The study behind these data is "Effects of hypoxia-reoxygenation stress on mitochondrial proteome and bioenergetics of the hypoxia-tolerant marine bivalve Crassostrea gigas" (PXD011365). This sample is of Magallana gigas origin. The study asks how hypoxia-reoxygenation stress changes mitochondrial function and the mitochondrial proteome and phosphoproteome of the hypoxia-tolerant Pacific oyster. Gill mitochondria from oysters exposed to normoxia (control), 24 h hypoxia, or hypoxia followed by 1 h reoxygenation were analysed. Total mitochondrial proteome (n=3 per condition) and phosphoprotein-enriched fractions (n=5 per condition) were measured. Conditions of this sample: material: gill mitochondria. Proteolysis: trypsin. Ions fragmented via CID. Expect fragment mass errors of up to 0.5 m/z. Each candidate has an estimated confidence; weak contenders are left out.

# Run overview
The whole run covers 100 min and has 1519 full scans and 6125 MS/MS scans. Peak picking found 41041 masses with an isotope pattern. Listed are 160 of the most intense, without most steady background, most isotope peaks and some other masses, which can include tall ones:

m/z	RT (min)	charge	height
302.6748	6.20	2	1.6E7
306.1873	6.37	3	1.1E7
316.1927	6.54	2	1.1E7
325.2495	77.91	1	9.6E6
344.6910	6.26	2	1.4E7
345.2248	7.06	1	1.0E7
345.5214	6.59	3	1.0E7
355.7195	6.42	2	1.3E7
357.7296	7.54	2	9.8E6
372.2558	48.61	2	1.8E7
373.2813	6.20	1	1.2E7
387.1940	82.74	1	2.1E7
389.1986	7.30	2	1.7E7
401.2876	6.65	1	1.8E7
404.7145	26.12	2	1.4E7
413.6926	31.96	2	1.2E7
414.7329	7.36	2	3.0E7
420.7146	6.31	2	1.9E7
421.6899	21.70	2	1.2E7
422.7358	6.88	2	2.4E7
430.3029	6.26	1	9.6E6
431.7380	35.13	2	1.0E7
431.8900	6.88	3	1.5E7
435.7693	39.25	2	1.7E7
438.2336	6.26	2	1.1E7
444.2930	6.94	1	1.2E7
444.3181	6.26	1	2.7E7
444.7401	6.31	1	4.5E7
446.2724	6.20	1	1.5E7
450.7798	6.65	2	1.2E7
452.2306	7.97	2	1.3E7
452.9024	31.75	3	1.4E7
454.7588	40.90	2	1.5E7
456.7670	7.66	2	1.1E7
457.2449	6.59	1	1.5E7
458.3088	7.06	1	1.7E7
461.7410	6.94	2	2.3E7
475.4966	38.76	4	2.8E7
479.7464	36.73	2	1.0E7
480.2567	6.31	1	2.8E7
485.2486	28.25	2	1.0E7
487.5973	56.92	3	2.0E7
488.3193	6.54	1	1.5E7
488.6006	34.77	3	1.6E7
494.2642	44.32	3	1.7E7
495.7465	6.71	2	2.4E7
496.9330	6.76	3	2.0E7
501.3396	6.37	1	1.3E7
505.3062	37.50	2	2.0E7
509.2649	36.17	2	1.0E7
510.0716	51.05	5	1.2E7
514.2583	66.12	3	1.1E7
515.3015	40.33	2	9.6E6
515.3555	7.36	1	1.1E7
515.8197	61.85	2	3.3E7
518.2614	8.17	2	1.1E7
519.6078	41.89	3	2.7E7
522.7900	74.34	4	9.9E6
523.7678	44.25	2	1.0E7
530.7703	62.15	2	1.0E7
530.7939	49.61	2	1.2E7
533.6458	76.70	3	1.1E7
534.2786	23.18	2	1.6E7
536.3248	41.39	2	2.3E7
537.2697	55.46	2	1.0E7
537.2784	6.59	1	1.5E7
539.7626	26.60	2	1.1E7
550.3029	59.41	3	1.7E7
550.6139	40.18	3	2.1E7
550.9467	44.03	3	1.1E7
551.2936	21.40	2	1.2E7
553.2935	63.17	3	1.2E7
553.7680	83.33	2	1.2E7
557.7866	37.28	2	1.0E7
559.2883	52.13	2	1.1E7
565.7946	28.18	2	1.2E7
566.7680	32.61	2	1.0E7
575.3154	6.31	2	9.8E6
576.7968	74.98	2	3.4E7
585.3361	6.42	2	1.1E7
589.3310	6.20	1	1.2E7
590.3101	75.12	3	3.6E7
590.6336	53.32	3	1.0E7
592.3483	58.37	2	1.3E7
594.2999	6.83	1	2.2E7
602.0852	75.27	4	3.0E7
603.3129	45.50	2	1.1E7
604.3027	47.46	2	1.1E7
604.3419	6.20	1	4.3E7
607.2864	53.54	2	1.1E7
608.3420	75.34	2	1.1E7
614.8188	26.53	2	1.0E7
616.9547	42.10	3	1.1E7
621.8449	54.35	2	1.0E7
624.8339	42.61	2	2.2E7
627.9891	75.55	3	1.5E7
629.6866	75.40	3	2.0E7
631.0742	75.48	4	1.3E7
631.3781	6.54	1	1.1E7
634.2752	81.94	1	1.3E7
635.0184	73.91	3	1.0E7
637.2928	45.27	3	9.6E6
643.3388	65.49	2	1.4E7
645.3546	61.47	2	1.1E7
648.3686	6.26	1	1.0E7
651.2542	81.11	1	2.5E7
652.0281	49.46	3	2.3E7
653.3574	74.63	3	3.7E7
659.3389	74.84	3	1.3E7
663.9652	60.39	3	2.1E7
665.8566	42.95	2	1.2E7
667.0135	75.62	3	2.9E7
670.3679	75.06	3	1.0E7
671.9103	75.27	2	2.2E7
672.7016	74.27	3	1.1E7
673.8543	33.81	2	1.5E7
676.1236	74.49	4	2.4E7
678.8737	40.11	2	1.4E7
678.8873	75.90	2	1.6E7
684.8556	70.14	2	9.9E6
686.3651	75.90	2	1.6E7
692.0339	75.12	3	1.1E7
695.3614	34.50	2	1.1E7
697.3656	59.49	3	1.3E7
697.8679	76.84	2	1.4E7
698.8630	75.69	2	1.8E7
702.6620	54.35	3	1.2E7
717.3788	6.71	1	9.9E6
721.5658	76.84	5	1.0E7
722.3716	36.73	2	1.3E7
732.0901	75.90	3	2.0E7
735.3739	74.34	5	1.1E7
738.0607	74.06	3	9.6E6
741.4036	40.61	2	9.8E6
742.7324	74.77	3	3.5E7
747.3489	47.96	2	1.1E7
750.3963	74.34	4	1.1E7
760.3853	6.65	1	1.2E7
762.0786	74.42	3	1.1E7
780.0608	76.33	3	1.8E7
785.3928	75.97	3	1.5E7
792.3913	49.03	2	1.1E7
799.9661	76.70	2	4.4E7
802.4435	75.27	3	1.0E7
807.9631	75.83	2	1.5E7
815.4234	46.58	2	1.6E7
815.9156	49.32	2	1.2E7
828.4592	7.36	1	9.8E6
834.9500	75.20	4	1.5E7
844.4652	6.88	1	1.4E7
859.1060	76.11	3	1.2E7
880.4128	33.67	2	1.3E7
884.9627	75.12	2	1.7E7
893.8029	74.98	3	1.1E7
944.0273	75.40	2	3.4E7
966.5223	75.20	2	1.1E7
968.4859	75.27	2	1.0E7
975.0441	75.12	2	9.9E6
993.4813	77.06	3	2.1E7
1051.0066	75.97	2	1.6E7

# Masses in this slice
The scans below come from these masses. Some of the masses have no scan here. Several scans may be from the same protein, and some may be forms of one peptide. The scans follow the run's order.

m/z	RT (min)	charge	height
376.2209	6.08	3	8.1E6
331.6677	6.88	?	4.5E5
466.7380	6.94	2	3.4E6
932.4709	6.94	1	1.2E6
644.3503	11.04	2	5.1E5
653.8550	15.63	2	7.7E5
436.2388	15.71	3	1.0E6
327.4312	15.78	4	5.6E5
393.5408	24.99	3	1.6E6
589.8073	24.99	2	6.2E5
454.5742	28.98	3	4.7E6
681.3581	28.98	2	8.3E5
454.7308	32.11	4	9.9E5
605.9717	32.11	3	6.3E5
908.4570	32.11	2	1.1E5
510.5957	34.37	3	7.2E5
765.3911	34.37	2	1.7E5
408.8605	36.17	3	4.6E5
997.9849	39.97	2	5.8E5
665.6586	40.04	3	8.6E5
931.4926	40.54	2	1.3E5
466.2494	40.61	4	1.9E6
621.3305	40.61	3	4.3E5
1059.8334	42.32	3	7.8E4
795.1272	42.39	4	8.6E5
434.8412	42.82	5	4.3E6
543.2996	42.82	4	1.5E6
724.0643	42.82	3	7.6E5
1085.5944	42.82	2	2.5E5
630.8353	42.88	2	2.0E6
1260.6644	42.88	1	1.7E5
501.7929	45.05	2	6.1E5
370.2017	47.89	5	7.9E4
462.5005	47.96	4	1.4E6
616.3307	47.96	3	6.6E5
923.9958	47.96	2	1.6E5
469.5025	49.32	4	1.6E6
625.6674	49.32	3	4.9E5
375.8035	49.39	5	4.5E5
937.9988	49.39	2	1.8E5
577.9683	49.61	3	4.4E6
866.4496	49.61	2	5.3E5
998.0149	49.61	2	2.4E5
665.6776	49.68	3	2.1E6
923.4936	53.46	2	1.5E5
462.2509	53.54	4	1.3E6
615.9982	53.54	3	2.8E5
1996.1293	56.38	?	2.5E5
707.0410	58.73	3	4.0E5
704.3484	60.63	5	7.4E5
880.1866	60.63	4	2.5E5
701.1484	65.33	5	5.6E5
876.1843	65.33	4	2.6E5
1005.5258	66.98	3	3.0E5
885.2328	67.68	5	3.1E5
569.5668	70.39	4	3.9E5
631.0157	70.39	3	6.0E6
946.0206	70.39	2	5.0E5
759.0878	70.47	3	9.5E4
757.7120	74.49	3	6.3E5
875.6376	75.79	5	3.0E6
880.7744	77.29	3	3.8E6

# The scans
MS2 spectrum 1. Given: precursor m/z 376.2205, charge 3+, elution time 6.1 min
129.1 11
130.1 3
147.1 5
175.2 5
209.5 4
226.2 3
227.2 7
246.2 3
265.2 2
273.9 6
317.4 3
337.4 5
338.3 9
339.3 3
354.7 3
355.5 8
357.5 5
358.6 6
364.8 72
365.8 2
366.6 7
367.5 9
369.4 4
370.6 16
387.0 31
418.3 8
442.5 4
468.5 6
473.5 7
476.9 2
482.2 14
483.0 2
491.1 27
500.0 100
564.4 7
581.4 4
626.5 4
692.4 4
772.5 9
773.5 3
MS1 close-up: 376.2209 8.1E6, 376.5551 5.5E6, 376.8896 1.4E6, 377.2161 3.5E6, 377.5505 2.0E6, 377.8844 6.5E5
Interpretation: KPEPEKTAVK
Confidence in the match: very strong, 99%
From: MICOS complex subunit MIC60 (A0A8W8IMY3, Magallana gigas)
Fragment matches: y1 at 147.1, y2 at 246.2, y4 at 418.3, y5²⁺ at 273.9, y6²⁺ at 338.3, y7 at 772.5, y7²⁺ at 387.0, y9²⁺ at 500.0, b2 at 226.2, b5 at 581.4, b6²⁺ at 355.5, y1-H2O at 129.1, b6-NH3 at 692.4, b9-H2O²⁺ or b9-NH3²⁺ at 482.2, b9²⁺ or y9-H2O²⁺ at 491.1, precursor-H2O³⁺ at 370.6, y7 isotope at 773.5

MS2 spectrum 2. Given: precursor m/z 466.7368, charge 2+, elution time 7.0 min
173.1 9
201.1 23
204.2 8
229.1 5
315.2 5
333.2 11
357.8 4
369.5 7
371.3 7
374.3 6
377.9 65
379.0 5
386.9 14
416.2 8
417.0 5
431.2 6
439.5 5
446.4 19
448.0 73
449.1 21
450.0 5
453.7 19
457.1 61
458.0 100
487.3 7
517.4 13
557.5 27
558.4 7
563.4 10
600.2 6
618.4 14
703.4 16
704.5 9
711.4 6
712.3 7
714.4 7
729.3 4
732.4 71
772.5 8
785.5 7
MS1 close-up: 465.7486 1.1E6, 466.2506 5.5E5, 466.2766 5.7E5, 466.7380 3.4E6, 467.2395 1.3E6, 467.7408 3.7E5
Interpretation: AENTALEGK
Confidence in the match: very strong, 99%
From: MICOS complex subunit MIC60 (A0A8W8IMY3, Magallana gigas)
Fragment matches: y2 at 204.2, y3 at 333.2, y4 at 446.4, y5 at 517.4, y6 at 618.4, y7 at 732.4, y8²⁺ at 431.2, b2 at 201.1, b4 at 416.2, b5 at 487.3, b7 at 729.3, y7-H2O at 714.4, y7-H2O²⁺ at 357.8, b7-H2O at 711.4, b7-NH3 at 712.3, a2 at 173.1, precursor-H2O²⁺ at 458.0

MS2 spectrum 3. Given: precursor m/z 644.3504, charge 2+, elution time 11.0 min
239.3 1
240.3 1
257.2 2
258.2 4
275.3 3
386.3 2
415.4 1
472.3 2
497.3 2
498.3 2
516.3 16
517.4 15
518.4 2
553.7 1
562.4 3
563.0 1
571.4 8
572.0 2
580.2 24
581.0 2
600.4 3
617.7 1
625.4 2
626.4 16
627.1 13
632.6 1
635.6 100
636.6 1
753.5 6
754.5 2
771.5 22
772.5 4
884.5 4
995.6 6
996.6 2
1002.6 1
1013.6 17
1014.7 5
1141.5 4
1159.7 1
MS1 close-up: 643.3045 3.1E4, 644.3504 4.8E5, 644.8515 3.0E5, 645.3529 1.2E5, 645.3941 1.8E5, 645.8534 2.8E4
Interpretation: EREKLDIEQK
Confidence in the match: very strong, 99%
From: MICOS complex subunit MIC60 (A0A8W8IMY3, Magallana gigas)
Fragment matches: y2 at 275.3, y9²⁺ at 580.2, b6 at 771.5, b7 at 884.5, b8 at 1013.6, b9 at 1141.5, y2-H2O at 257.2, b6-H2O at 753.5, b8-H2O at 995.6, precursor-H2O²⁺ at 635.6, b6 isotope at 772.5, b8 isotope at 1014.7

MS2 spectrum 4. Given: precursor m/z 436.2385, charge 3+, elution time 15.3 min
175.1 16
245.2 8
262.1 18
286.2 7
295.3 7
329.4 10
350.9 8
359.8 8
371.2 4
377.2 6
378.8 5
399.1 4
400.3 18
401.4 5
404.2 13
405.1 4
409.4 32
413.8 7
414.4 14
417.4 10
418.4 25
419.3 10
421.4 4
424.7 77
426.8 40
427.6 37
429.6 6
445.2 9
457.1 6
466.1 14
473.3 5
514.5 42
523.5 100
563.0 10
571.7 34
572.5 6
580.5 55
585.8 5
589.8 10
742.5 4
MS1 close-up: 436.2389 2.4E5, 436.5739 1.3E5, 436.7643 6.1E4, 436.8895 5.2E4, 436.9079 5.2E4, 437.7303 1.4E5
Interpretation: FNDLVEEGKKK
Confidence in the match: very strong, 99%
From: MICOS complex subunit MIC60 (A0A8W8IMY3, Magallana gigas)
Fragment matches: y7²⁺ at 409.4, y8²⁺ at 466.1, y9²⁺ at 523.5, y10²⁺ at 580.5, b2 at 262.1, b3 at 377.2, b7²⁺ at 424.7, y7-H2O²⁺ at 400.3, b2-NH3 at 245.2, b4-NH3 at 473.3, b6-H2O²⁺ or y6-H2O²⁺ at 350.9, y6²⁺ or b6²⁺ at 359.8

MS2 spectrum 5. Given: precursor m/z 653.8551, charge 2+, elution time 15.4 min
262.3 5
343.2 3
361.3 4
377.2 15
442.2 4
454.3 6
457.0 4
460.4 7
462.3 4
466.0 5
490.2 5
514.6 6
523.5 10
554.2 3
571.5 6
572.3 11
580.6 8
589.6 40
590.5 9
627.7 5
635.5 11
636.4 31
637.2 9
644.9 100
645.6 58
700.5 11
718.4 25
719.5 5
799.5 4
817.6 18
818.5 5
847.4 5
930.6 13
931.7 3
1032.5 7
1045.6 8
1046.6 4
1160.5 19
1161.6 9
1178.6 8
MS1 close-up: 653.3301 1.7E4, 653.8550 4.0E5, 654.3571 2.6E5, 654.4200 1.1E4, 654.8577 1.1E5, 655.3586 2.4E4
The same neutral mass as scan 4, in a different charge state and at about the same time. The peaks in common include scan 4's b2, b3, y8²⁺, y9²⁺ and y10²⁺.
Interpretation: FNDLVEEGKKK
Confidence in the match: very strong, 99%
From: MICOS complex subunit MIC60 (A0A8W8IMY3, Magallana gigas)
Fragment matches: y4 at 460.4, y5 at 589.6, y7 at 817.6, y8 at 930.6, y8²⁺ at 466.0, y9 at 1045.6, y9²⁺ at 523.5, y10²⁺ at 580.6, b2 at 262.3, b3 at 377.2, b4 at 490.2, b7 at 847.4, b9 at 1032.5, b10 at 1160.5, y4-H2O at 442.2, y7-H2O at 799.5, y8-H2O²⁺ at 457.0, a4 at 462.3, b5-NH3 or y5-NH3 at 572.3, b6-H2O or y6-H2O at 700.5, y6 or b6 at 718.4, precursor-H2O²⁺ at 644.9, y5 isotope at 590.5, y7 isotope at 818.5, y8 isotope at 931.7, y9 isotope at 1046.6, b10 isotope at 1161.6

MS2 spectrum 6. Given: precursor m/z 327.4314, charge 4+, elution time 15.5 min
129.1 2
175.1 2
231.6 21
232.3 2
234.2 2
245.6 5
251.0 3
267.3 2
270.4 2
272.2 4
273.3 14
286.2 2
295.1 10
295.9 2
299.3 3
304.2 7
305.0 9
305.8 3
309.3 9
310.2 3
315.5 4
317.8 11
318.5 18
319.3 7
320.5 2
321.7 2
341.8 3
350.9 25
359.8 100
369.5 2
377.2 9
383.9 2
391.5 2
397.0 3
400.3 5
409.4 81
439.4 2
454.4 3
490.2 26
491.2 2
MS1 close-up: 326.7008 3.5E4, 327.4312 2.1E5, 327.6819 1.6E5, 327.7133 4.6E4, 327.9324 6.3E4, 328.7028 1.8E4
Interpretation: FNDLVEEGKKK
Confidence in the match: strong, 90%
From: MICOS complex subunit MIC60 (A0A8W8IMY3, Magallana gigas)
Fragment matches: y7²⁺ at 409.4, y7³⁺ at 273.3, b3 at 377.2, b4 at 490.2, b5²⁺ or y5²⁺ at 295.1, b6-H2O²⁺ or y6-H2O²⁺ at 350.9, y6²⁺ or b6²⁺ at 359.8, b4 isotope at 491.2

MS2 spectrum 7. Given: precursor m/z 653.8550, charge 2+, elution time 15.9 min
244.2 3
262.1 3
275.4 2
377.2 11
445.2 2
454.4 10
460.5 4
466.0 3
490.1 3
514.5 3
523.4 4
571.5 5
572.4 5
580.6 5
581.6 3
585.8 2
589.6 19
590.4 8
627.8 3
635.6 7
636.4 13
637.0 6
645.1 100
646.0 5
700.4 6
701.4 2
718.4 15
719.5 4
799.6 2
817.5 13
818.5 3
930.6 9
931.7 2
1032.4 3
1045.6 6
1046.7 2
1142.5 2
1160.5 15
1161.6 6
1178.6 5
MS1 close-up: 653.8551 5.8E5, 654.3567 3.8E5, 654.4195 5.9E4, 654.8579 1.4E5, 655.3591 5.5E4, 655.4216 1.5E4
The same precursor as scan 5. The peaks in common include that scan's b9, b10, y4, y7, y8, y8²⁺, y9 and y9²⁺.
Interpretation: FNDLVEEGKKK
Confidence in the match: very strong, 99%
From: MICOS complex subunit MIC60 (A0A8W8IMY3, Magallana gigas)
Fragment matches: y2 at 275.4, y4 at 460.5, y7 at 817.5, y8 at 930.6, y8²⁺ at 466.0, y9 at 1045.6, y9²⁺ at 523.4, b2 at 262.1, b3 at 377.2, b4 at 490.1, b9 at 1032.4, b10 at 1160.5, y7-H2O at 799.6, b2-H2O at 244.2, y5 or b5 at 589.6, y6 or b6 at 718.4, precursor-H2O²⁺ at 645.1, y7 isotope at 818.5, y8 isotope at 931.7, y9 isotope at 1046.7, b10 isotope at 1161.6

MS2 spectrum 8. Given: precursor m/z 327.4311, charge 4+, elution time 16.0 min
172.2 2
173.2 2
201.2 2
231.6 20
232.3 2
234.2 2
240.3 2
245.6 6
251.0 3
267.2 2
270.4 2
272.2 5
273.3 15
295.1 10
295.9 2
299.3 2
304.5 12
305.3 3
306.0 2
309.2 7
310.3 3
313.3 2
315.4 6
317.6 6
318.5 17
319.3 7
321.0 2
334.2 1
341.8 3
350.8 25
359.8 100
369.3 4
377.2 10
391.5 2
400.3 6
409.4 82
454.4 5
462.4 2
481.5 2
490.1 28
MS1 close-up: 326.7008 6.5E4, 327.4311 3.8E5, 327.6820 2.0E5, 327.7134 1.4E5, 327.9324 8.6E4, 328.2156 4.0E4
The same precursor as scan 6. Shared peaks include scan 6's b3, b4, y7²⁺ and y7³⁺.
Interpretation: FNDLVEEGKKK
Confidence in the match: strong, 90%
From: MICOS complex subunit MIC60 (A0A8W8IMY3, Magallana gigas)
Fragment matches: y7²⁺ at 409.4, y7³⁺ at 273.3, b3 at 377.2, b4 at 490.1, b5²⁺ or y5²⁺ at 295.1, b6-H2O²⁺ or y6-H2O²⁺ at 350.8, y6²⁺ or b6²⁺ at 359.8

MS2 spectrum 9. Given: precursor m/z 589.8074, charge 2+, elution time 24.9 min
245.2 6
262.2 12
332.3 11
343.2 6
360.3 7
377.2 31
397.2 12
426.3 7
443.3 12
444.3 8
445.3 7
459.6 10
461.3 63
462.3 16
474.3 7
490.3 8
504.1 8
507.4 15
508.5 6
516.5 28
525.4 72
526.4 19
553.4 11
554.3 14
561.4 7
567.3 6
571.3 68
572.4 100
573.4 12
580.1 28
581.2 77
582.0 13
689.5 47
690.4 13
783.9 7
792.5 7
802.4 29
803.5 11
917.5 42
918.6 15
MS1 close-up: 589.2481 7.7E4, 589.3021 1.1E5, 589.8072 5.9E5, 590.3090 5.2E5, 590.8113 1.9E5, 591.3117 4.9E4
Compared with scan 4, the neutral mass is about 128.09 Da lighter. Recurring here: scan 4's b2 and b3. Shifted by that mass, divided by the ion's charge: that scan's y9²⁺ to 459.6 (y8²⁺ here), y10²⁺ to 516.5 (y9²⁺ here).
Interpretation: FNDLVEEGKK
Confidence in the match: very strong, 99%
From: MICOS complex subunit MIC60 (A0A8W8IMY3, Magallana gigas)
Fragment matches: y3 at 332.3, y4 at 461.3, y6 at 689.5, y7 at 802.4, y8 at 917.5, y8²⁺ at 459.6, y9²⁺ at 516.5, b2 at 262.2, b3 at 377.2, b4 at 490.3, y4-H2O at 443.3, y9-H2O²⁺ at 507.4, b2-NH3 at 245.2, b3-NH3 at 360.3, b5-H2O at 571.3, a5 at 561.4, precursor-H2O²⁺ at 581.2, y6 isotope at 690.4, y7 isotope at 803.5, y8 isotope at 918.6

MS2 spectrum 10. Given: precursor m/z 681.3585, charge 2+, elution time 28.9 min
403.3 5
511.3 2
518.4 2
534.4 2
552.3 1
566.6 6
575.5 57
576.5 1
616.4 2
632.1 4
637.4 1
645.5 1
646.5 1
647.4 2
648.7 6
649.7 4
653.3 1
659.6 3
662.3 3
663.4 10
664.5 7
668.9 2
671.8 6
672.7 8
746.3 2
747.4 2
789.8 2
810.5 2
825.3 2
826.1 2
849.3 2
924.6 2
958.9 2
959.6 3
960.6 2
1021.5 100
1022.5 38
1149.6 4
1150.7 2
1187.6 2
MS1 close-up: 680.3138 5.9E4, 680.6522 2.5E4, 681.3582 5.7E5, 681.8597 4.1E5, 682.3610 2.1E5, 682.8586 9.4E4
Interpretation: VLKPNYEDVER
Confidence in the match: very strong, 99%
From: Threonine synthase-like 1 (CGI_10009616, K1PRV2, Magallana gigas)
Fragment matches: y3 at 403.3, y4 at 518.4, y5 at 647.4, y6 at 810.5, y8 at 1021.5, y9 at 1149.6, y9²⁺ at 575.5, y10²⁺ at 632.1, b8 at 959.6, precursor-H2O²⁺ at 672.7, b8 isotope at 960.6, y8 isotope at 1022.5, y9 isotope at 1150.7

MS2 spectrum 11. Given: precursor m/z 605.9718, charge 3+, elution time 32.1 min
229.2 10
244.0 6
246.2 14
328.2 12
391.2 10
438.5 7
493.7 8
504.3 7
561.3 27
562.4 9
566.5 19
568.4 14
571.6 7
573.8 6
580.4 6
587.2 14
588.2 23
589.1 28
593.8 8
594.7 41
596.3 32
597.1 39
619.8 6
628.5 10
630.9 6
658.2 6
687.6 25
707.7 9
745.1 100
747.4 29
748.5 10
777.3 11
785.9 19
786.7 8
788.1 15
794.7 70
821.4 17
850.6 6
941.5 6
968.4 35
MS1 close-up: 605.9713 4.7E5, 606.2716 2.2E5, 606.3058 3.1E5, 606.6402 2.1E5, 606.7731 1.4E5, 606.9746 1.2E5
Interpretation: NNVDLEKQKWGEEAR
Confidence in the match: very strong, 99%
From: MICOS complex subunit MIC60 (A0A8W8IMY3, Magallana gigas)
Fragment matches: y2 at 246.2, y4 at 504.3, y5 at 561.3, y6 at 747.4, y9²⁺ at 566.5, y10²⁺ at 630.9, y11²⁺ at 687.6, y12²⁺ at 745.1, y13²⁺ at 794.7, y14³⁺ at 568.4, b2 at 229.2, b3 at 328.2, b8 at 941.5, b10²⁺ at 628.5, b14²⁺ at 821.4, y5 isotope at 562.4, y6 isotope at 748.5

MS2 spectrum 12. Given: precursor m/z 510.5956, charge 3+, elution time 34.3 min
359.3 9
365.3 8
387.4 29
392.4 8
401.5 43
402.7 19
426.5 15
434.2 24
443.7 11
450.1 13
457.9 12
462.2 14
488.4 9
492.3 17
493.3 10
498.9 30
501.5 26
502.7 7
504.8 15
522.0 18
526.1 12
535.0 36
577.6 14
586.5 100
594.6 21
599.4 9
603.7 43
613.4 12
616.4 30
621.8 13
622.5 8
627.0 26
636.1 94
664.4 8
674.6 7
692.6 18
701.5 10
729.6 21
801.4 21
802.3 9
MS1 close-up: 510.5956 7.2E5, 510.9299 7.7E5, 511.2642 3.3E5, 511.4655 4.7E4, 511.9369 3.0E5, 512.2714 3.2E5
Interpretation: [Gln->pyro-Glu]-QAAAHSDHLQEVLK
Confidence in the match: very strong, 99%
From: MICOS complex subunit MIC60 (A0A8W8IMY3, Magallana gigas)
Fragment matches: y3 at 359.3, y4 at 488.4, y5 at 616.4, y6 at 729.6, y6²⁺ at 365.3, y9²⁺ at 535.0, y10²⁺ at 603.7, y12²⁺ at 674.6, b5 at 462.2, b7 at 664.4, b8 at 801.4, b8²⁺ at 401.5, b9²⁺ at 457.9, b10²⁺ at 522.0, b11²⁺ at 586.5, b12²⁺ at 636.1, b13²⁺ at 692.6, y5-NH3 at 599.4, y7²⁺ or a5 at 434.2, precursor-H2O³⁺ at 504.8, b8 isotope at 802.3

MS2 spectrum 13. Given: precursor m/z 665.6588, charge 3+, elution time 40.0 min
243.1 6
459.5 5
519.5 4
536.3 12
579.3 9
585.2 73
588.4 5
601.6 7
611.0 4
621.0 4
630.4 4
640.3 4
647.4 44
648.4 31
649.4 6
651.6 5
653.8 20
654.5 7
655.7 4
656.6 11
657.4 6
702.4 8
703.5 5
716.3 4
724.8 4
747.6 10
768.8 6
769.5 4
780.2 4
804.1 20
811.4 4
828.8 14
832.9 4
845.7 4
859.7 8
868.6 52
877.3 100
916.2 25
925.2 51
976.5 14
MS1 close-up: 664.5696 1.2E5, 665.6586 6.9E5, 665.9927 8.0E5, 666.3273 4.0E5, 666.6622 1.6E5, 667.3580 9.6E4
Interpretation: EIPPPTEEEQEQEQALK
Confidence in the match: strong, 90%
From: Calpain-A (CGI_10026186, K1Q056, Magallana gigas)
Fragment matches: y5 at 588.4, y6 at 716.3, y14²⁺ at 828.8, y15²⁺ at 877.3, b2 at 243.1, b11²⁺ at 640.3, b13²⁺ at 768.8, b14²⁺ at 832.9, b15²⁺ at 868.6, b16²⁺ at 925.2, b15-H2O²⁺ at 859.7, b16-H2O²⁺ at 916.2

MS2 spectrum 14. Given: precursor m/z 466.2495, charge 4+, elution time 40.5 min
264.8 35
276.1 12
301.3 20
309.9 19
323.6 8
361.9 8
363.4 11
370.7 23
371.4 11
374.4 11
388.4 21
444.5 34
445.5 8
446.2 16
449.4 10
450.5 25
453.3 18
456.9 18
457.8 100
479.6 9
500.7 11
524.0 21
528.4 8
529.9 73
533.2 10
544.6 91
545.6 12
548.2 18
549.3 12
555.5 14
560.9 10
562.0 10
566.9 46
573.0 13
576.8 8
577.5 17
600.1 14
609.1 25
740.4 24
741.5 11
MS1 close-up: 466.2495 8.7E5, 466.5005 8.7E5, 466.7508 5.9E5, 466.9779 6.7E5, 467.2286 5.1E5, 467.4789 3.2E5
Interpretation: FQKELESLM[Oxidation]PDVKPGK
Confidence in the match: very strong, 99%
From: MICOS complex subunit MIC60 (A0A8W8IMY3, Magallana gigas)
Fragment matches: y3 at 301.3, y5 at 528.4, y5²⁺ at 264.8, y7 at 740.4, y8²⁺ at 444.5, y9²⁺ at 500.7, y10²⁺ at 544.6, y11²⁺ at 609.1, y14³⁺ at 529.9, b2 at 276.1, b4 at 533.2, b6²⁺ at 388.4, b9²⁺ at 562.0, y7 isotope at 741.5

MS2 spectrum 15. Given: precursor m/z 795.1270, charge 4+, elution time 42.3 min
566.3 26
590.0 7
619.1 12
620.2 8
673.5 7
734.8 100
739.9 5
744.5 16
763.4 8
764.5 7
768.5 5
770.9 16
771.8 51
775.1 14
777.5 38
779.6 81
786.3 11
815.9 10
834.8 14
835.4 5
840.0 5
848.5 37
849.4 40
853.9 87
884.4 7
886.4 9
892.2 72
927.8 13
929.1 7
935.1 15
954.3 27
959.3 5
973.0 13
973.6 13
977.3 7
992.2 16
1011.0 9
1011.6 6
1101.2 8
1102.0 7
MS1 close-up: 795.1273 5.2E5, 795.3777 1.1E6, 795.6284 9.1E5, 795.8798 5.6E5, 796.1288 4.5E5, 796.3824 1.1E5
Interpretation: M[Oxidation]GGGGEDGGDQPSYSAPAFSQRPQVIGRPSR
Confidence in the match: very strong, 99%
From: Calpain-A (CGI_10026186, K1Q056, Magallana gigas)
Fragment matches: y15²⁺ at 848.5, y15³⁺ at 566.3, y17²⁺ at 927.8, y17³⁺ at 619.1, y20²⁺ at 1101.2, y20³⁺ at 734.8, y21³⁺ at 777.5, y23³⁺ at 834.8, y25³⁺ at 892.2, y29³⁺ at 992.2, y30³⁺ at 1011.0, b10 at 849.4, b11 at 977.3, b11-H2O at 959.3, y28³⁺ or b29³⁺ at 973.0

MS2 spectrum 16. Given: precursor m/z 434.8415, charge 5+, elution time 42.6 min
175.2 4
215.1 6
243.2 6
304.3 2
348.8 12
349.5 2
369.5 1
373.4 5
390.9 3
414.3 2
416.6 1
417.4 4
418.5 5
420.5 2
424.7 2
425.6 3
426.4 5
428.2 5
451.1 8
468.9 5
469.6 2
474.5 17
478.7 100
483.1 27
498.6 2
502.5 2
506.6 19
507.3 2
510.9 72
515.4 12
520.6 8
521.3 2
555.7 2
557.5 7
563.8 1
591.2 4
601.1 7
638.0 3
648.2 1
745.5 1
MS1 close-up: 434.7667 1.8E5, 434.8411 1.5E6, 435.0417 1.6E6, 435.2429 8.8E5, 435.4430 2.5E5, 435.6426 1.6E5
Interpretation: IEQLQHQLANHLALEKER
Confidence in the match: strong, 90%
From: MICOS complex subunit MIC60 (A0A8W8IMY3, Magallana gigas)
Fragment matches: y1 at 175.2, y6²⁺ at 373.4, b2 at 243.2, a2 at 215.1

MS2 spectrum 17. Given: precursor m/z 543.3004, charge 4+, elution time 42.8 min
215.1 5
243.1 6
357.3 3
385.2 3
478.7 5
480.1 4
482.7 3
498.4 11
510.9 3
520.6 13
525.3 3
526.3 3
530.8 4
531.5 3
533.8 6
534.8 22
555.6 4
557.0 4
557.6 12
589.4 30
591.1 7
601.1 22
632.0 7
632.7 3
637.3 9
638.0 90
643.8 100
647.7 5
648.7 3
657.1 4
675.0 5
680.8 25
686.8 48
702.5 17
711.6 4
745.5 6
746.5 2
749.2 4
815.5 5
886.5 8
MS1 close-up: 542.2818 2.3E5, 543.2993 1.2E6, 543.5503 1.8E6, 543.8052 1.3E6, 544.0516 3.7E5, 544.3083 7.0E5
Interpretation: IEQLQHQLANHLALEKER
Confidence in the match: very strong, 99%
From: MICOS complex subunit MIC60 (A0A8W8IMY3, Magallana gigas)
Fragment matches: y6 at 745.5, y8²⁺ at 498.4, y9²⁺ at 555.6, y12²⁺ at 711.6, y13³⁺ at 520.6, y15³⁺ at 601.1, y16³⁺ at 643.8, y17³⁺ at 686.8, b2 at 243.1, b11²⁺ at 657.1, y12-H2O²⁺ at 702.5, a2 at 215.1, y6 isotope at 746.5

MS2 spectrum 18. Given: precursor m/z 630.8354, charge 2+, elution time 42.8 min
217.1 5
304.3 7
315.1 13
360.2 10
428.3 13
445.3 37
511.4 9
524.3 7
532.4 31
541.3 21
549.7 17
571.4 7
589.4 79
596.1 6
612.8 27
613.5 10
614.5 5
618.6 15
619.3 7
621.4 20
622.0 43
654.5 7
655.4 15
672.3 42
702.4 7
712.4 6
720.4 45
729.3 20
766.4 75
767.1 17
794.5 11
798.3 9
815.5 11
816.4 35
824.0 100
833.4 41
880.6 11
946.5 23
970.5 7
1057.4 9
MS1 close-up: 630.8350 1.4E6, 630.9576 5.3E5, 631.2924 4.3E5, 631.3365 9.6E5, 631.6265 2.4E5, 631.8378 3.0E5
Interpretation: SNIILMGSPGSGK
Confidence in the match: very strong, 99%
From: Threonine synthase-like 1 (CGI_10009616, K1PRV2, Magallana gigas)
Fragment matches: y5 at 445.3, y6 at 532.4, y7 at 589.4, y8 at 720.4, y9 at 833.4, y10 at 946.5, b3 at 315.1, b4 at 428.3, b5 at 541.3, b6 at 672.3, b7 at 729.3, b8 at 816.4, b10 at 970.5, y8-H2O at 702.4, b5-NH3 at 524.3, b6-H2O at 654.5, b6-NH3 at 655.4, b7-NH3 at 712.4, b8-H2O at 798.3, precursor-H2O²⁺ at 622.0

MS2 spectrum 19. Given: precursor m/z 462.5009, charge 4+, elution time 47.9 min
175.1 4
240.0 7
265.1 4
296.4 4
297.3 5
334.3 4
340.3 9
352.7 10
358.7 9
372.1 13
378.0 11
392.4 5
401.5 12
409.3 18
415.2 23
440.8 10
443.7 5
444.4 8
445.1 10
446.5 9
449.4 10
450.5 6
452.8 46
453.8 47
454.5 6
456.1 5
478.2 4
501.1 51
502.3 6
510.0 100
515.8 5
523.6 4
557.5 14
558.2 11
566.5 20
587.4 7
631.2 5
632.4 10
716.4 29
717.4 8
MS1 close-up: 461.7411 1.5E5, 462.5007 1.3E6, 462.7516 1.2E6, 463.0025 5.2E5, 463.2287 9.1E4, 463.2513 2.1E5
Interpretation: KLSEEELNSLIAHAHR
Confidence in the match: very strong, 99%
From: MICOS complex subunit MIC60 (A0A8W8IMY3, Magallana gigas)
Fragment matches: y1 at 175.1, y6²⁺ at 352.7, y7²⁺ at 409.3, y8²⁺ at 452.8, y9²⁺ at 510.0, y9³⁺ at 340.3, y10²⁺ at 566.5, y10³⁺ at 378.0, b5 at 587.4, b6 at 716.4, b6²⁺ at 358.7, b9²⁺ at 515.8, y10-H2O²⁺ at 557.5, b7²⁺ or y11-H2O³⁺ at 415.2, b6 isotope at 717.4

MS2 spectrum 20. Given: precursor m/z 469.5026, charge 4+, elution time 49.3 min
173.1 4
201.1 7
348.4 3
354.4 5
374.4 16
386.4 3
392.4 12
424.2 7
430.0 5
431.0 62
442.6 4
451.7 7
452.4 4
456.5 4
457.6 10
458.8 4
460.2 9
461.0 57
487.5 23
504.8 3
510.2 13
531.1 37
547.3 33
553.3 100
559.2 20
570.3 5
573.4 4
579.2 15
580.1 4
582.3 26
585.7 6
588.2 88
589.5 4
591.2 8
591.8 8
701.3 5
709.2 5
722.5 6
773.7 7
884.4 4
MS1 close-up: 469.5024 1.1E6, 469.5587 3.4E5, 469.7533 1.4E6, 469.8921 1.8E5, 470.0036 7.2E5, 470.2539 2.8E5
Interpretation: LSEEELNSLIAHAHRR
Confidence in the match: very strong, 99%
From: MICOS complex subunit MIC60 (A0A8W8IMY3, Magallana gigas)
Fragment matches: y6²⁺ at 374.4, y7²⁺ at 431.0, y8²⁺ at 487.5, y9²⁺ at 531.1, y9³⁺ at 354.4, y10³⁺ at 392.4, y12²⁺ at 709.2, y13²⁺ at 773.7, y14³⁺ at 559.2, b2 at 201.1, b6 at 701.3, b8²⁺ at 451.7, b5-H2O at 570.3, b8-H2O at 884.4, a2 at 173.1, y10-H2O²⁺ or y10-NH3²⁺ at 579.2, b5 or y10²⁺ at 588.2

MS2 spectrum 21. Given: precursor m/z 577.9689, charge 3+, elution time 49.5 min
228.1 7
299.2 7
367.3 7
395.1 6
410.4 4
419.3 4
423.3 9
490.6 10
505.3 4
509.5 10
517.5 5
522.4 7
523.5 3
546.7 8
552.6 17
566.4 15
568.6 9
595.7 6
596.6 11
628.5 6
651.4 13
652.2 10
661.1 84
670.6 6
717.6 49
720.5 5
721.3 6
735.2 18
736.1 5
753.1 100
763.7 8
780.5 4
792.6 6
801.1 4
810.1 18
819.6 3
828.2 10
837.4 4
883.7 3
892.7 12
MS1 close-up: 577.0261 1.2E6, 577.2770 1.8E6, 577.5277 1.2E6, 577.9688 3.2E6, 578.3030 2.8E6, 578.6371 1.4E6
Interpretation: LNAIESAIAKSESENR
Confidence in the match: very strong, 99%
From: MICOS complex subunit MIC60 (A0A8W8IMY3, Magallana gigas)
Fragment matches: y4 at 505.3, y6 at 721.3, y9²⁺ at 517.5, y10²⁺ at 552.6, y11²⁺ at 596.6, y12²⁺ at 661.1, y13²⁺ at 717.6, y14²⁺ at 753.1, y15²⁺ at 810.1, b2 at 228.1, b3 at 299.2, b6 at 628.5, b9 at 883.7

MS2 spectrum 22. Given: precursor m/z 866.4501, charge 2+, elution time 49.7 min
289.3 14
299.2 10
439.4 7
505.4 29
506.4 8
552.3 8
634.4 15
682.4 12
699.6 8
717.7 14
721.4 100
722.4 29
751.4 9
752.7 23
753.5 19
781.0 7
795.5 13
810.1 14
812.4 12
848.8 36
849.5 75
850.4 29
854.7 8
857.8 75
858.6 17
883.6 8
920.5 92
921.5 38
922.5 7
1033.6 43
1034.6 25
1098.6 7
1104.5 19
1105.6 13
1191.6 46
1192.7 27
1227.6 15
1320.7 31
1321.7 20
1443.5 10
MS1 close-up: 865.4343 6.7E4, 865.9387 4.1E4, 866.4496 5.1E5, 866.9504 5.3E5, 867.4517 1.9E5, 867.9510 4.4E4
The same neutral mass as scan 21, in a different charge state and at about the same time. Shared peaks include scan 21's b3, b9, y4, y6, y13²⁺ and y15²⁺.
Interpretation: LNAIESAIAKSESENR
Confidence in the match: very strong, 99%
From: MICOS complex subunit MIC60 (A0A8W8IMY3, Magallana gigas)
Fragment matches: y2 at 289.3, y4 at 505.4, y5 at 634.4, y6 at 721.4, y7 at 849.5, y8 at 920.5, y9 at 1033.6, y10 at 1104.5, y11 at 1191.6, y12 at 1320.7, y13²⁺ at 717.7, y15²⁺ at 810.1, b3 at 299.2, b7 at 699.6, b8 at 812.4, b9 at 883.6, b11 at 1098.6, b12 at 1227.6, b7-NH3 at 682.4, b8-NH3 at 795.5, precursor-H2O²⁺ at 857.8, y4 isotope at 506.4, y6 isotope at 722.4, y7 isotope at 850.4, y8 isotope at 921.5, y9 isotope at 1034.6, y10 isotope at 1105.6, y11 isotope at 1192.7, y12 isotope at 1321.7

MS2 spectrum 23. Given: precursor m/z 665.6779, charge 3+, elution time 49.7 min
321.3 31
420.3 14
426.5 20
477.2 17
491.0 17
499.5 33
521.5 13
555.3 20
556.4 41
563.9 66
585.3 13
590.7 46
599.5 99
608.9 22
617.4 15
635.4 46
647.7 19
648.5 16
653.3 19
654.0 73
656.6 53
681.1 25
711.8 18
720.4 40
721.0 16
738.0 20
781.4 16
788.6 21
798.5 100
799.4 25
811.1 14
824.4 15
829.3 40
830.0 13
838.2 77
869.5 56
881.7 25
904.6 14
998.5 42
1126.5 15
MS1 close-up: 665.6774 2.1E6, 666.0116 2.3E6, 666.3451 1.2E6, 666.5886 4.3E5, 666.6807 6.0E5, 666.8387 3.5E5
Interpretation: SNKILNQAQEAYNTVSSK
Confidence in the match: very strong, 99%
From: MICOS complex subunit MIC60 (A0A8W8IMY3, Magallana gigas)
Fragment matches: y3 at 321.3, y4 at 420.3, y5 at 521.5, y6 at 635.4, y8 at 869.5, y9 at 998.5, y13²⁺ at 720.4, b5 at 556.4, b9²⁺ at 499.5, b12²⁺ at 681.1, b13²⁺ at 738.0, b14²⁺ at 788.6, b15²⁺ at 838.2, b16²⁺ at 881.7, y6-H2O at 617.4, y15-H2O²⁺ at 824.4, y10²⁺ or b10²⁺ at 563.9, y11²⁺ or b11²⁺ at 599.5, y7-NH3 or b7-NH3 at 781.4, y7 or b7 at 798.5, y10 or b10 at 1126.5

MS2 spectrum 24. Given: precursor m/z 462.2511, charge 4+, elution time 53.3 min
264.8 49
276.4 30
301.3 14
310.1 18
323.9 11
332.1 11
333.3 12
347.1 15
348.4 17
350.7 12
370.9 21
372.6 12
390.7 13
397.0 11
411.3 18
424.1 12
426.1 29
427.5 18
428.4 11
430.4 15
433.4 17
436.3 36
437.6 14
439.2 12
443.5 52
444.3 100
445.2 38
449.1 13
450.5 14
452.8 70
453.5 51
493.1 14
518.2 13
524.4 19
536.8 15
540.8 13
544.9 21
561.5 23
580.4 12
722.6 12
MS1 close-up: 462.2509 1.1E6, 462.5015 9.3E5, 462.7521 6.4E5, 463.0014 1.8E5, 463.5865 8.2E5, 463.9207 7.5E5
Relative to scan 14, the neutral mass is about 15.99 Da lighter. The peaks in common include that scan's b2, y3 and y5²⁺. Shifted by that mass, divided by the ion's charge: scan 14's y8²⁺ to 436.3, y9²⁺ to 493.1.
Interpretation: FQKELESLMPDVKPGK
Confidence in the match: very strong, 99%
From: MICOS complex subunit MIC60 (A0A8W8IMY3, Magallana gigas)
Fragment matches: y3 at 301.3, y5²⁺ at 264.8, y7²⁺ at 370.9, y8²⁺ at 436.3, y9²⁺ at 493.1, b2 at 276.4, b5²⁺ at 323.9, y4-H2O at 411.3

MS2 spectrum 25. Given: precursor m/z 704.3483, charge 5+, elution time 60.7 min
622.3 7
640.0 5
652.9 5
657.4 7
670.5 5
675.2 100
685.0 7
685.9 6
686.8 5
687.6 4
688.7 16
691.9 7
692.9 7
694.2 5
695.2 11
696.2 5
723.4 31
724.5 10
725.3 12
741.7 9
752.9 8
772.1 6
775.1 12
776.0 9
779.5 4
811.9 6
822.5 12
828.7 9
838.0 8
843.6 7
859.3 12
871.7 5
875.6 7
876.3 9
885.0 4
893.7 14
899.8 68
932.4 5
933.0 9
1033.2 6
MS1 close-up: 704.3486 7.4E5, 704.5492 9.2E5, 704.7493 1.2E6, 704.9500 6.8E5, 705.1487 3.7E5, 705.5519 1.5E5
Interpretation: HAQALQTAM[Oxidation]DDKTDILNKEGQWNAVTEAFQK
Confidence in the match: strong, 90%
From: MICOS complex subunit MIC60 (A0A8W8IMY3, Magallana gigas)
Fragment matches: y5 at 622.3, y6 at 723.4, y7 at 822.5, b15²⁺ at 828.7, b16²⁺ at 885.0, b22³⁺ at 838.0, b24³⁺ or y23³⁺ at 899.8, y6 isotope at 724.5

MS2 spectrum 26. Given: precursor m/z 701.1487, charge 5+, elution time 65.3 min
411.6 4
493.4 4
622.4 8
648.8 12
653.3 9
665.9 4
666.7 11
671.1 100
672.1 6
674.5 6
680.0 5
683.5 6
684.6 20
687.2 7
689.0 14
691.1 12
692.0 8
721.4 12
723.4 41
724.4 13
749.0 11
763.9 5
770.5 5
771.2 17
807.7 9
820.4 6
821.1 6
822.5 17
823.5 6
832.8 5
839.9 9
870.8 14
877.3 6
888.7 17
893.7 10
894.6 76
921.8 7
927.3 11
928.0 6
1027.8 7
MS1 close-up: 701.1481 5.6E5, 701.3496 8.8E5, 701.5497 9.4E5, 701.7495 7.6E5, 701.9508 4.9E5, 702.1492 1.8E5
Relative to scan 25, the neutral mass is about 16.00 Da lighter. Shared peaks include that scan's y5, y6 and y7. Moved by the same mass, divided by the ion's charge: that scan's b15²⁺ to 820.4, b16²⁺ to 877.3.
Interpretation: HAQALQTAMDDKTDILNKEGQWNAVTEAFQK
Confidence in the match: strong, 90%
From: MICOS complex subunit MIC60 (A0A8W8IMY3, Magallana gigas)
Fragment matches: y4 at 493.4, y5 at 622.4, y6 at 723.4, y7 at 822.5, y8 at 893.7, b14²⁺ at 763.9, b15²⁺ at 820.4, b16²⁺ at 877.3, b23³⁺ at 870.8, b25³⁺ at 927.3, y23³⁺ or b24³⁺ at 894.6, y6 isotope at 724.4, y7 isotope at 823.5

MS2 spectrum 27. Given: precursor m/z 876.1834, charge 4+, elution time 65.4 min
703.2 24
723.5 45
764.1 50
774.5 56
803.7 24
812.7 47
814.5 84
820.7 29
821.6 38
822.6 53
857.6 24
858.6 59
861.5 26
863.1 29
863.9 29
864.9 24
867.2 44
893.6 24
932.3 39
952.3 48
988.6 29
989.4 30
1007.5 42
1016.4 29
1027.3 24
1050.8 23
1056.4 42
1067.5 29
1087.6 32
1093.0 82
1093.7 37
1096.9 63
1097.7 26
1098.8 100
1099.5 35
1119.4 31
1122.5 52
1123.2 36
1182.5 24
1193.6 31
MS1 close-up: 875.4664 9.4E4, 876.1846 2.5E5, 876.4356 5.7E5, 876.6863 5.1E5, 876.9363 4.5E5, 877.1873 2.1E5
The same neutral mass as scan 26, at another charge and at about the same time. The peaks in common include scan 26's b14²⁺, b15²⁺, y6, y7 and y8.
Interpretation: HAQALQTAMDDKTDILNKEGQWNAVTEAFQK
Confidence in the match: very strong, 99%
From: MICOS complex subunit MIC60 (A0A8W8IMY3, Magallana gigas)
Fragment matches: y6 at 723.5, y7 at 822.6, y8 at 893.6, y9 at 1007.5, y10 at 1193.6, y16²⁺ at 932.3, y17²⁺ at 988.6, y19²⁺ at 1096.9, y21³⁺ at 812.7, y29³⁺ at 1098.8, y30³⁺ at 1122.5, b8 at 821.6, b10 at 1067.5, b11 at 1182.5, b14²⁺ at 764.1, b15²⁺ at 820.7

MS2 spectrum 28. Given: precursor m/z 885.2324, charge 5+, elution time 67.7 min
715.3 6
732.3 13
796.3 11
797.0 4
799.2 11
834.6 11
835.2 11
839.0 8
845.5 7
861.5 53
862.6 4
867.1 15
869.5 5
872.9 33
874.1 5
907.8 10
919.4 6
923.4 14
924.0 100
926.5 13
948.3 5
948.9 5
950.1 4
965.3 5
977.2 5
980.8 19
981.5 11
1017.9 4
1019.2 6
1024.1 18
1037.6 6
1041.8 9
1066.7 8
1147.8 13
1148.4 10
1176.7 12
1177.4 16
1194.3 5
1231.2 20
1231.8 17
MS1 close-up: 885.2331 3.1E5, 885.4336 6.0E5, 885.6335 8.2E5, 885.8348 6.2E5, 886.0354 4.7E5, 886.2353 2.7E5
Interpretation: LM[Oxidation]EENVYSPFQEYVYKPVM[Dioxidation]DMIAGSGKPAEEEQKPLVK
Confidence in the match: very weak, 15%
Other contenders: LM[Oxidation]EENVYSPFQEYVYKPVMDM[Dioxidation]IAGSGKPAEEEQKPLVK - very weak, 10%
From: MICOS complex subunit MIC60 (A0A8W8IMY3, Magallana gigas), if the peptide is right
Fragment matches, taking the likeliest candidate: y15²⁺ at 799.2, y16²⁺ at 834.6, y22³⁺ at 796.3, y23³⁺ at 839.0, y25³⁺ at 926.5, y26³⁺ at 980.8, y30³⁺ at 1147.8, y31³⁺ at 1176.7, y32³⁺ at 1231.2, b6 at 732.3, b16²⁺ at 1019.2, b6-NH3 at 715.3, b8-NH3 at 965.3

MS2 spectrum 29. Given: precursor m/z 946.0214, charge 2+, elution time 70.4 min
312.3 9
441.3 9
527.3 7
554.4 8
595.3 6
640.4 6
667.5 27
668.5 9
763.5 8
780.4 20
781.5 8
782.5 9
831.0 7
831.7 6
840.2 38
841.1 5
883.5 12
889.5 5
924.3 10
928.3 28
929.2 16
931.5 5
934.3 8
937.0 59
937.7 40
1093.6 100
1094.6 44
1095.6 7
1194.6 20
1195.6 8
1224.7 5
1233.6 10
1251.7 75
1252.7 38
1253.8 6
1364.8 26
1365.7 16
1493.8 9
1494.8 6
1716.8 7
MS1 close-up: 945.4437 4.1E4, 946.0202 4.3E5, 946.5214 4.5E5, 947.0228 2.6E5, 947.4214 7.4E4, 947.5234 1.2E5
Interpretation: IVGQEIGTPLTDILEHR
Confidence in the match: very strong, 99%
From: Threonine synthase-like 1 (CGI_10009616, K1PRV2, Magallana gigas)
Fragment matches: y2 at 312.3, y3 at 441.3, y4 at 554.4, y5 at 667.5, y6 at 782.5, y7 at 883.5, y9 at 1093.6, y10 at 1194.6, y11 at 1251.7, y12 at 1364.8, y13 at 1493.8, y15²⁺ at 840.2, y16²⁺ at 889.5, b5 at 527.3, b6 at 640.4, b12 at 1224.7, b16 at 1716.8, y15-H2O²⁺ at 831.0, b8-H2O at 780.4, precursor-H2O²⁺ at 937.0, y5 isotope at 668.5, y9 isotope at 1094.6, y10 isotope at 1195.6, y11 isotope at 1252.7, y12 isotope at 1365.7, y13 isotope at 1494.8

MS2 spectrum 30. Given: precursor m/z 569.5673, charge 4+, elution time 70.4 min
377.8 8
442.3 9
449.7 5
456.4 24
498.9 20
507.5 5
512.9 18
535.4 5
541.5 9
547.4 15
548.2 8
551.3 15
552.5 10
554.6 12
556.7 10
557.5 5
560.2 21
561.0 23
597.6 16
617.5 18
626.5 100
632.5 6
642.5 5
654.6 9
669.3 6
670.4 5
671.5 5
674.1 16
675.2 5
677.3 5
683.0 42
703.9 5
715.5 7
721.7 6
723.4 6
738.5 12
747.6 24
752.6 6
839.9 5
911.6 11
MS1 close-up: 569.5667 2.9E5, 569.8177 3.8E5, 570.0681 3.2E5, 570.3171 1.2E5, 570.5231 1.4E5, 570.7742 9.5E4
Interpretation: IDRIVGQEIGTPLTDILEHR
Confidence in the match: very strong, 99%
From: Threonine synthase-like 1 (CGI_10009616, K1PRV2, Magallana gigas)
Fragment matches: y4 at 554.6, y7²⁺ at 442.3, y9²⁺ at 547.4, y11²⁺ at 626.5, y12²⁺ at 683.0, b5 at 597.6, b6 at 654.6, b8 at 911.6, b8²⁺ at 456.4, b9²⁺ at 512.9, y11-H2O²⁺ at 617.5, y12-H2O²⁺ at 674.1, y8²⁺ or y13³⁺ at 498.9, b10²⁺ or y14³⁺ at 541.5, b14-H2O²⁺ or y13-H2O²⁺ at 738.5, y13²⁺ or b14²⁺ at 747.6

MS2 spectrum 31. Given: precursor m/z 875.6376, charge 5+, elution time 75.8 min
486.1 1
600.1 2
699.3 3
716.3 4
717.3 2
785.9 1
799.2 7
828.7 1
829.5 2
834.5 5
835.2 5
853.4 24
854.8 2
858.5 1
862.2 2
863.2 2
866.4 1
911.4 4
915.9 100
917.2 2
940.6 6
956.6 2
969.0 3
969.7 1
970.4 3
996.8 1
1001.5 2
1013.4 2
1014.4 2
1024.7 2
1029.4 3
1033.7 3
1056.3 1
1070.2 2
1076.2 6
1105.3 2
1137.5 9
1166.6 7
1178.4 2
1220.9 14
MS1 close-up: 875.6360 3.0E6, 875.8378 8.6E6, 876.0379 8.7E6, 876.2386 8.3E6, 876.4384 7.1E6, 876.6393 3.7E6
Interpretation: LMEENVYSPFQEYVYKPVMDMIAGSGKPAEEEQKPLVK
Confidence in the match: strong, 90%
From: MICOS complex subunit MIC60 (A0A8W8IMY3, Magallana gigas)
Fragment matches: y15²⁺ at 799.2, y16²⁺ at 834.5, y25³⁺ at 915.9, b6 at 716.3, b6-NH3 at 699.3, b6 isotope at 717.3

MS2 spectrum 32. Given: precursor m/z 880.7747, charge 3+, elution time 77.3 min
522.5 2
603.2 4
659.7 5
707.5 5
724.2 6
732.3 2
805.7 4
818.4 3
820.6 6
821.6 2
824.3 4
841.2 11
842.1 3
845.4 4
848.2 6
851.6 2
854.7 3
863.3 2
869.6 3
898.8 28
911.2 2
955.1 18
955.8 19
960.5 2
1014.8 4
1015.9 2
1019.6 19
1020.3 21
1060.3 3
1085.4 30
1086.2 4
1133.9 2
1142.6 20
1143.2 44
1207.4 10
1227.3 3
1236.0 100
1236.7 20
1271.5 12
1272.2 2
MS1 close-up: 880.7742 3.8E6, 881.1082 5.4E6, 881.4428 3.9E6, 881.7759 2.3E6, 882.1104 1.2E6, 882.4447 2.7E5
Interpretation: VAGEDMEIDAYELRDILNAVFTR
Confidence in the match: very strong, 99%
From: Calpain-A (CGI_10026186, K1Q056, Magallana gigas)
Fragment matches: y4 at 522.5, y6 at 707.5, y7 at 820.6, y11²⁺ at 659.7, y13²⁺ at 805.7, y14²⁺ at 841.2, y15²⁺ at 898.8, y16²⁺ at 955.1, y17²⁺ at 1019.6, y18²⁺ at 1085.4, y19²⁺ at 1142.6, y20²⁺ at 1207.4, y21²⁺ at 1236.0, y22²⁺ at 1271.5, b7 at 732.3, b8 at 845.4, b9 at 960.5, b16²⁺ at 911.2, b19²⁺ at 1060.3, y7 isotope at 821.6

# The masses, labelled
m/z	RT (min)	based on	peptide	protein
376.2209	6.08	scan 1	KPEPEKTAVK	MICOS complex subunit MIC60 (A0A8W8IMY3)
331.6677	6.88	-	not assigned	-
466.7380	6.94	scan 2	AENTALEGK	MICOS complex subunit MIC60 (A0A8W8IMY3)
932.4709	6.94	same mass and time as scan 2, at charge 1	AENTALEGK	MICOS complex subunit MIC60 (A0A8W8IMY3)
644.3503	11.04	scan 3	EREKLDIEQK	MICOS complex subunit MIC60 (A0A8W8IMY3)
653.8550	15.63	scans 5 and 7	FNDLVEEGKKK	MICOS complex subunit MIC60 (A0A8W8IMY3)
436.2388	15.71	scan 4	FNDLVEEGKKK	MICOS complex subunit MIC60 (A0A8W8IMY3)
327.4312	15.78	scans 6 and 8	FNDLVEEGKKK	MICOS complex subunit MIC60 (A0A8W8IMY3)
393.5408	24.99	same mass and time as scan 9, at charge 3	FNDLVEEGKK	MICOS complex subunit MIC60 (A0A8W8IMY3)
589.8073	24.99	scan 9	FNDLVEEGKK	MICOS complex subunit MIC60 (A0A8W8IMY3)
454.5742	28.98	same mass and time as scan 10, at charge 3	VLKPNYEDVER	Threonine synthase-like 1 (K1PRV2)
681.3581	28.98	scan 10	VLKPNYEDVER	Threonine synthase-like 1 (K1PRV2)
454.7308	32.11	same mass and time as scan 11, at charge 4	NNVDLEKQKWGEEAR	MICOS complex subunit MIC60 (A0A8W8IMY3)
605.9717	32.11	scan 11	NNVDLEKQKWGEEAR	MICOS complex subunit MIC60 (A0A8W8IMY3)
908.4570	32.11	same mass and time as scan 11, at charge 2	NNVDLEKQKWGEEAR	MICOS complex subunit MIC60 (A0A8W8IMY3)
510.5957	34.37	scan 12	[Gln->pyro-Glu]-QAAAHSDHLQEVLK	MICOS complex subunit MIC60 (A0A8W8IMY3)
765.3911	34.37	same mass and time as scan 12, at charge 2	[Gln->pyro-Glu]-QAAAHSDHLQEVLK	MICOS complex subunit MIC60 (A0A8W8IMY3)
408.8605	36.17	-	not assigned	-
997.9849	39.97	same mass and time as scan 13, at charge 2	EIPPPTEEEQEQEQALK	Calpain-A (K1Q056)
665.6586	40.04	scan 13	EIPPPTEEEQEQEQALK	Calpain-A (K1Q056)
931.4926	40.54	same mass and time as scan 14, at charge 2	FQKELESLM[Oxidation]PDVKPGK	MICOS complex subunit MIC60 (A0A8W8IMY3)
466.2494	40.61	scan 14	FQKELESLM[Oxidation]PDVKPGK	MICOS complex subunit MIC60 (A0A8W8IMY3)
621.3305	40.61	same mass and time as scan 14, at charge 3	FQKELESLM[Oxidation]PDVKPGK	MICOS complex subunit MIC60 (A0A8W8IMY3)
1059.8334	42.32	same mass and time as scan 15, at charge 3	M[Oxidation]GGGGEDGGDQPSYSAPAFSQRPQVIGRPSR	Calpain-A (K1Q056)
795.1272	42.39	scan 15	M[Oxidation]GGGGEDGGDQPSYSAPAFSQRPQVIGRPSR	Calpain-A (K1Q056)
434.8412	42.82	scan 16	IEQLQHQLANHLALEKER	MICOS complex subunit MIC60 (A0A8W8IMY3)
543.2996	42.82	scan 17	IEQLQHQLANHLALEKER	MICOS complex subunit MIC60 (A0A8W8IMY3)
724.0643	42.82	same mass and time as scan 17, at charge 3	IEQLQHQLANHLALEKER	MICOS complex subunit MIC60 (A0A8W8IMY3)
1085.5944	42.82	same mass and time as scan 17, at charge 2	IEQLQHQLANHLALEKER	MICOS complex subunit MIC60 (A0A8W8IMY3)
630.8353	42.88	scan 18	SNIILMGSPGSGK	Threonine synthase-like 1 (K1PRV2)
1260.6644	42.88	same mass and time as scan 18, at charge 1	SNIILMGSPGSGK	Threonine synthase-like 1 (K1PRV2)
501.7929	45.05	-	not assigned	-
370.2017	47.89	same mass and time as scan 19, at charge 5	KLSEEELNSLIAHAHR	MICOS complex subunit MIC60 (A0A8W8IMY3)
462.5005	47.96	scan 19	KLSEEELNSLIAHAHR	MICOS complex subunit MIC60 (A0A8W8IMY3)
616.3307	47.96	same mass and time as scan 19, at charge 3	KLSEEELNSLIAHAHR	MICOS complex subunit MIC60 (A0A8W8IMY3)
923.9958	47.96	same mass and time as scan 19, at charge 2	KLSEEELNSLIAHAHR	MICOS complex subunit MIC60 (A0A8W8IMY3)
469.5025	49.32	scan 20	LSEEELNSLIAHAHRR	MICOS complex subunit MIC60 (A0A8W8IMY3)
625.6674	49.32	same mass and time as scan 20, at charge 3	LSEEELNSLIAHAHRR	MICOS complex subunit MIC60 (A0A8W8IMY3)
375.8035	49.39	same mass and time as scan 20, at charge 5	LSEEELNSLIAHAHRR	MICOS complex subunit MIC60 (A0A8W8IMY3)
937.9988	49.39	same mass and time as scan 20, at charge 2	LSEEELNSLIAHAHRR	MICOS complex subunit MIC60 (A0A8W8IMY3)
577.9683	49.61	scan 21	LNAIESAIAKSESENR	MICOS complex subunit MIC60 (A0A8W8IMY3)
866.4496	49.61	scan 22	LNAIESAIAKSESENR	MICOS complex subunit MIC60 (A0A8W8IMY3)
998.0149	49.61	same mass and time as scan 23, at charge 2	SNKILNQAQEAYNTVSSK	MICOS complex subunit MIC60 (A0A8W8IMY3)
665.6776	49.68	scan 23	SNKILNQAQEAYNTVSSK	MICOS complex subunit MIC60 (A0A8W8IMY3)
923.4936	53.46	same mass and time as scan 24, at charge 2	FQKELESLMPDVKPGK	MICOS complex subunit MIC60 (A0A8W8IMY3)
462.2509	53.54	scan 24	FQKELESLMPDVKPGK	MICOS complex subunit MIC60 (A0A8W8IMY3)
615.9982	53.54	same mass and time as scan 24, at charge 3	FQKELESLMPDVKPGK	MICOS complex subunit MIC60 (A0A8W8IMY3)
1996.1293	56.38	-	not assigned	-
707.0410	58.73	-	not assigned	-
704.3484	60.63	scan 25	HAQALQTAM[Oxidation]DDKTDILNKEGQWNAVTEAFQK	MICOS complex subunit MIC60 (A0A8W8IMY3)
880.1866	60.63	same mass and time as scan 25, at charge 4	HAQALQTAM[Oxidation]DDKTDILNKEGQWNAVTEAFQK	MICOS complex subunit MIC60 (A0A8W8IMY3)
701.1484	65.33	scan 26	HAQALQTAMDDKTDILNKEGQWNAVTEAFQK	MICOS complex subunit MIC60 (A0A8W8IMY3)
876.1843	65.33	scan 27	HAQALQTAMDDKTDILNKEGQWNAVTEAFQK	MICOS complex subunit MIC60 (A0A8W8IMY3)
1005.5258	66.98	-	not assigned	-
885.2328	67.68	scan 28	LM[Oxidation]EENVYSPFQEYVYKPVM[Dioxidation]DMIAGSGKPAEEEQKPLVK (only a guess)	MICOS complex subunit MIC60 (A0A8W8IMY3), if the peptide is right
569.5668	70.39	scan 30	IDRIVGQEIGTPLTDILEHR	Threonine synthase-like 1 (K1PRV2)
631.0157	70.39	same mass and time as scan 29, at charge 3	IVGQEIGTPLTDILEHR	Threonine synthase-like 1 (K1PRV2)
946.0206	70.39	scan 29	IVGQEIGTPLTDILEHR	Threonine synthase-like 1 (K1PRV2)
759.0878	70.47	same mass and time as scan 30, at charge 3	IDRIVGQEIGTPLTDILEHR	Threonine synthase-like 1 (K1PRV2)
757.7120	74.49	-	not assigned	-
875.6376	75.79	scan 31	LMEENVYSPFQEYVYKPVMDMIAGSGKPAEEEQKPLVK	MICOS complex subunit MIC60 (A0A8W8IMY3)
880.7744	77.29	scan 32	VAGEDMEIDAYELRDILNAVFTR	Calpain-A (K1Q056)

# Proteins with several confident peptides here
- Scans 1, 2, 3, 4, 5, 6, 7, 8, 9, 11, 12, 14, 16, 17, 19, 20, 21, 22, 23, 24, 25, 26, 27 and 31: 15 peptides of MICOS complex subunit MIC60 (A0A8W8IMY3, Magallana gigas). These scans cover residues 67-104, 114-123, 146-155, 165-173, 202-232, 269-302, 307-333, 336-370, 399-413 and 427-440 of its 691 residues. Scan 28 may belong here too.
- Scans 10, 18, 29 and 30: 4 peptides of Threonine synthase-like 1 (CGI_10009616, K1PRV2, Magallana gigas). These scans cover residues 211-223, 325-344 and 879-889 of its 898 residues.
- Scans 13, 15 and 32: 3 peptides of Calpain-A (CGI_10026186, K1Q056, Magallana gigas). These scans cover residues 55-85, 835-851 and 857-879 of its 1011 residues.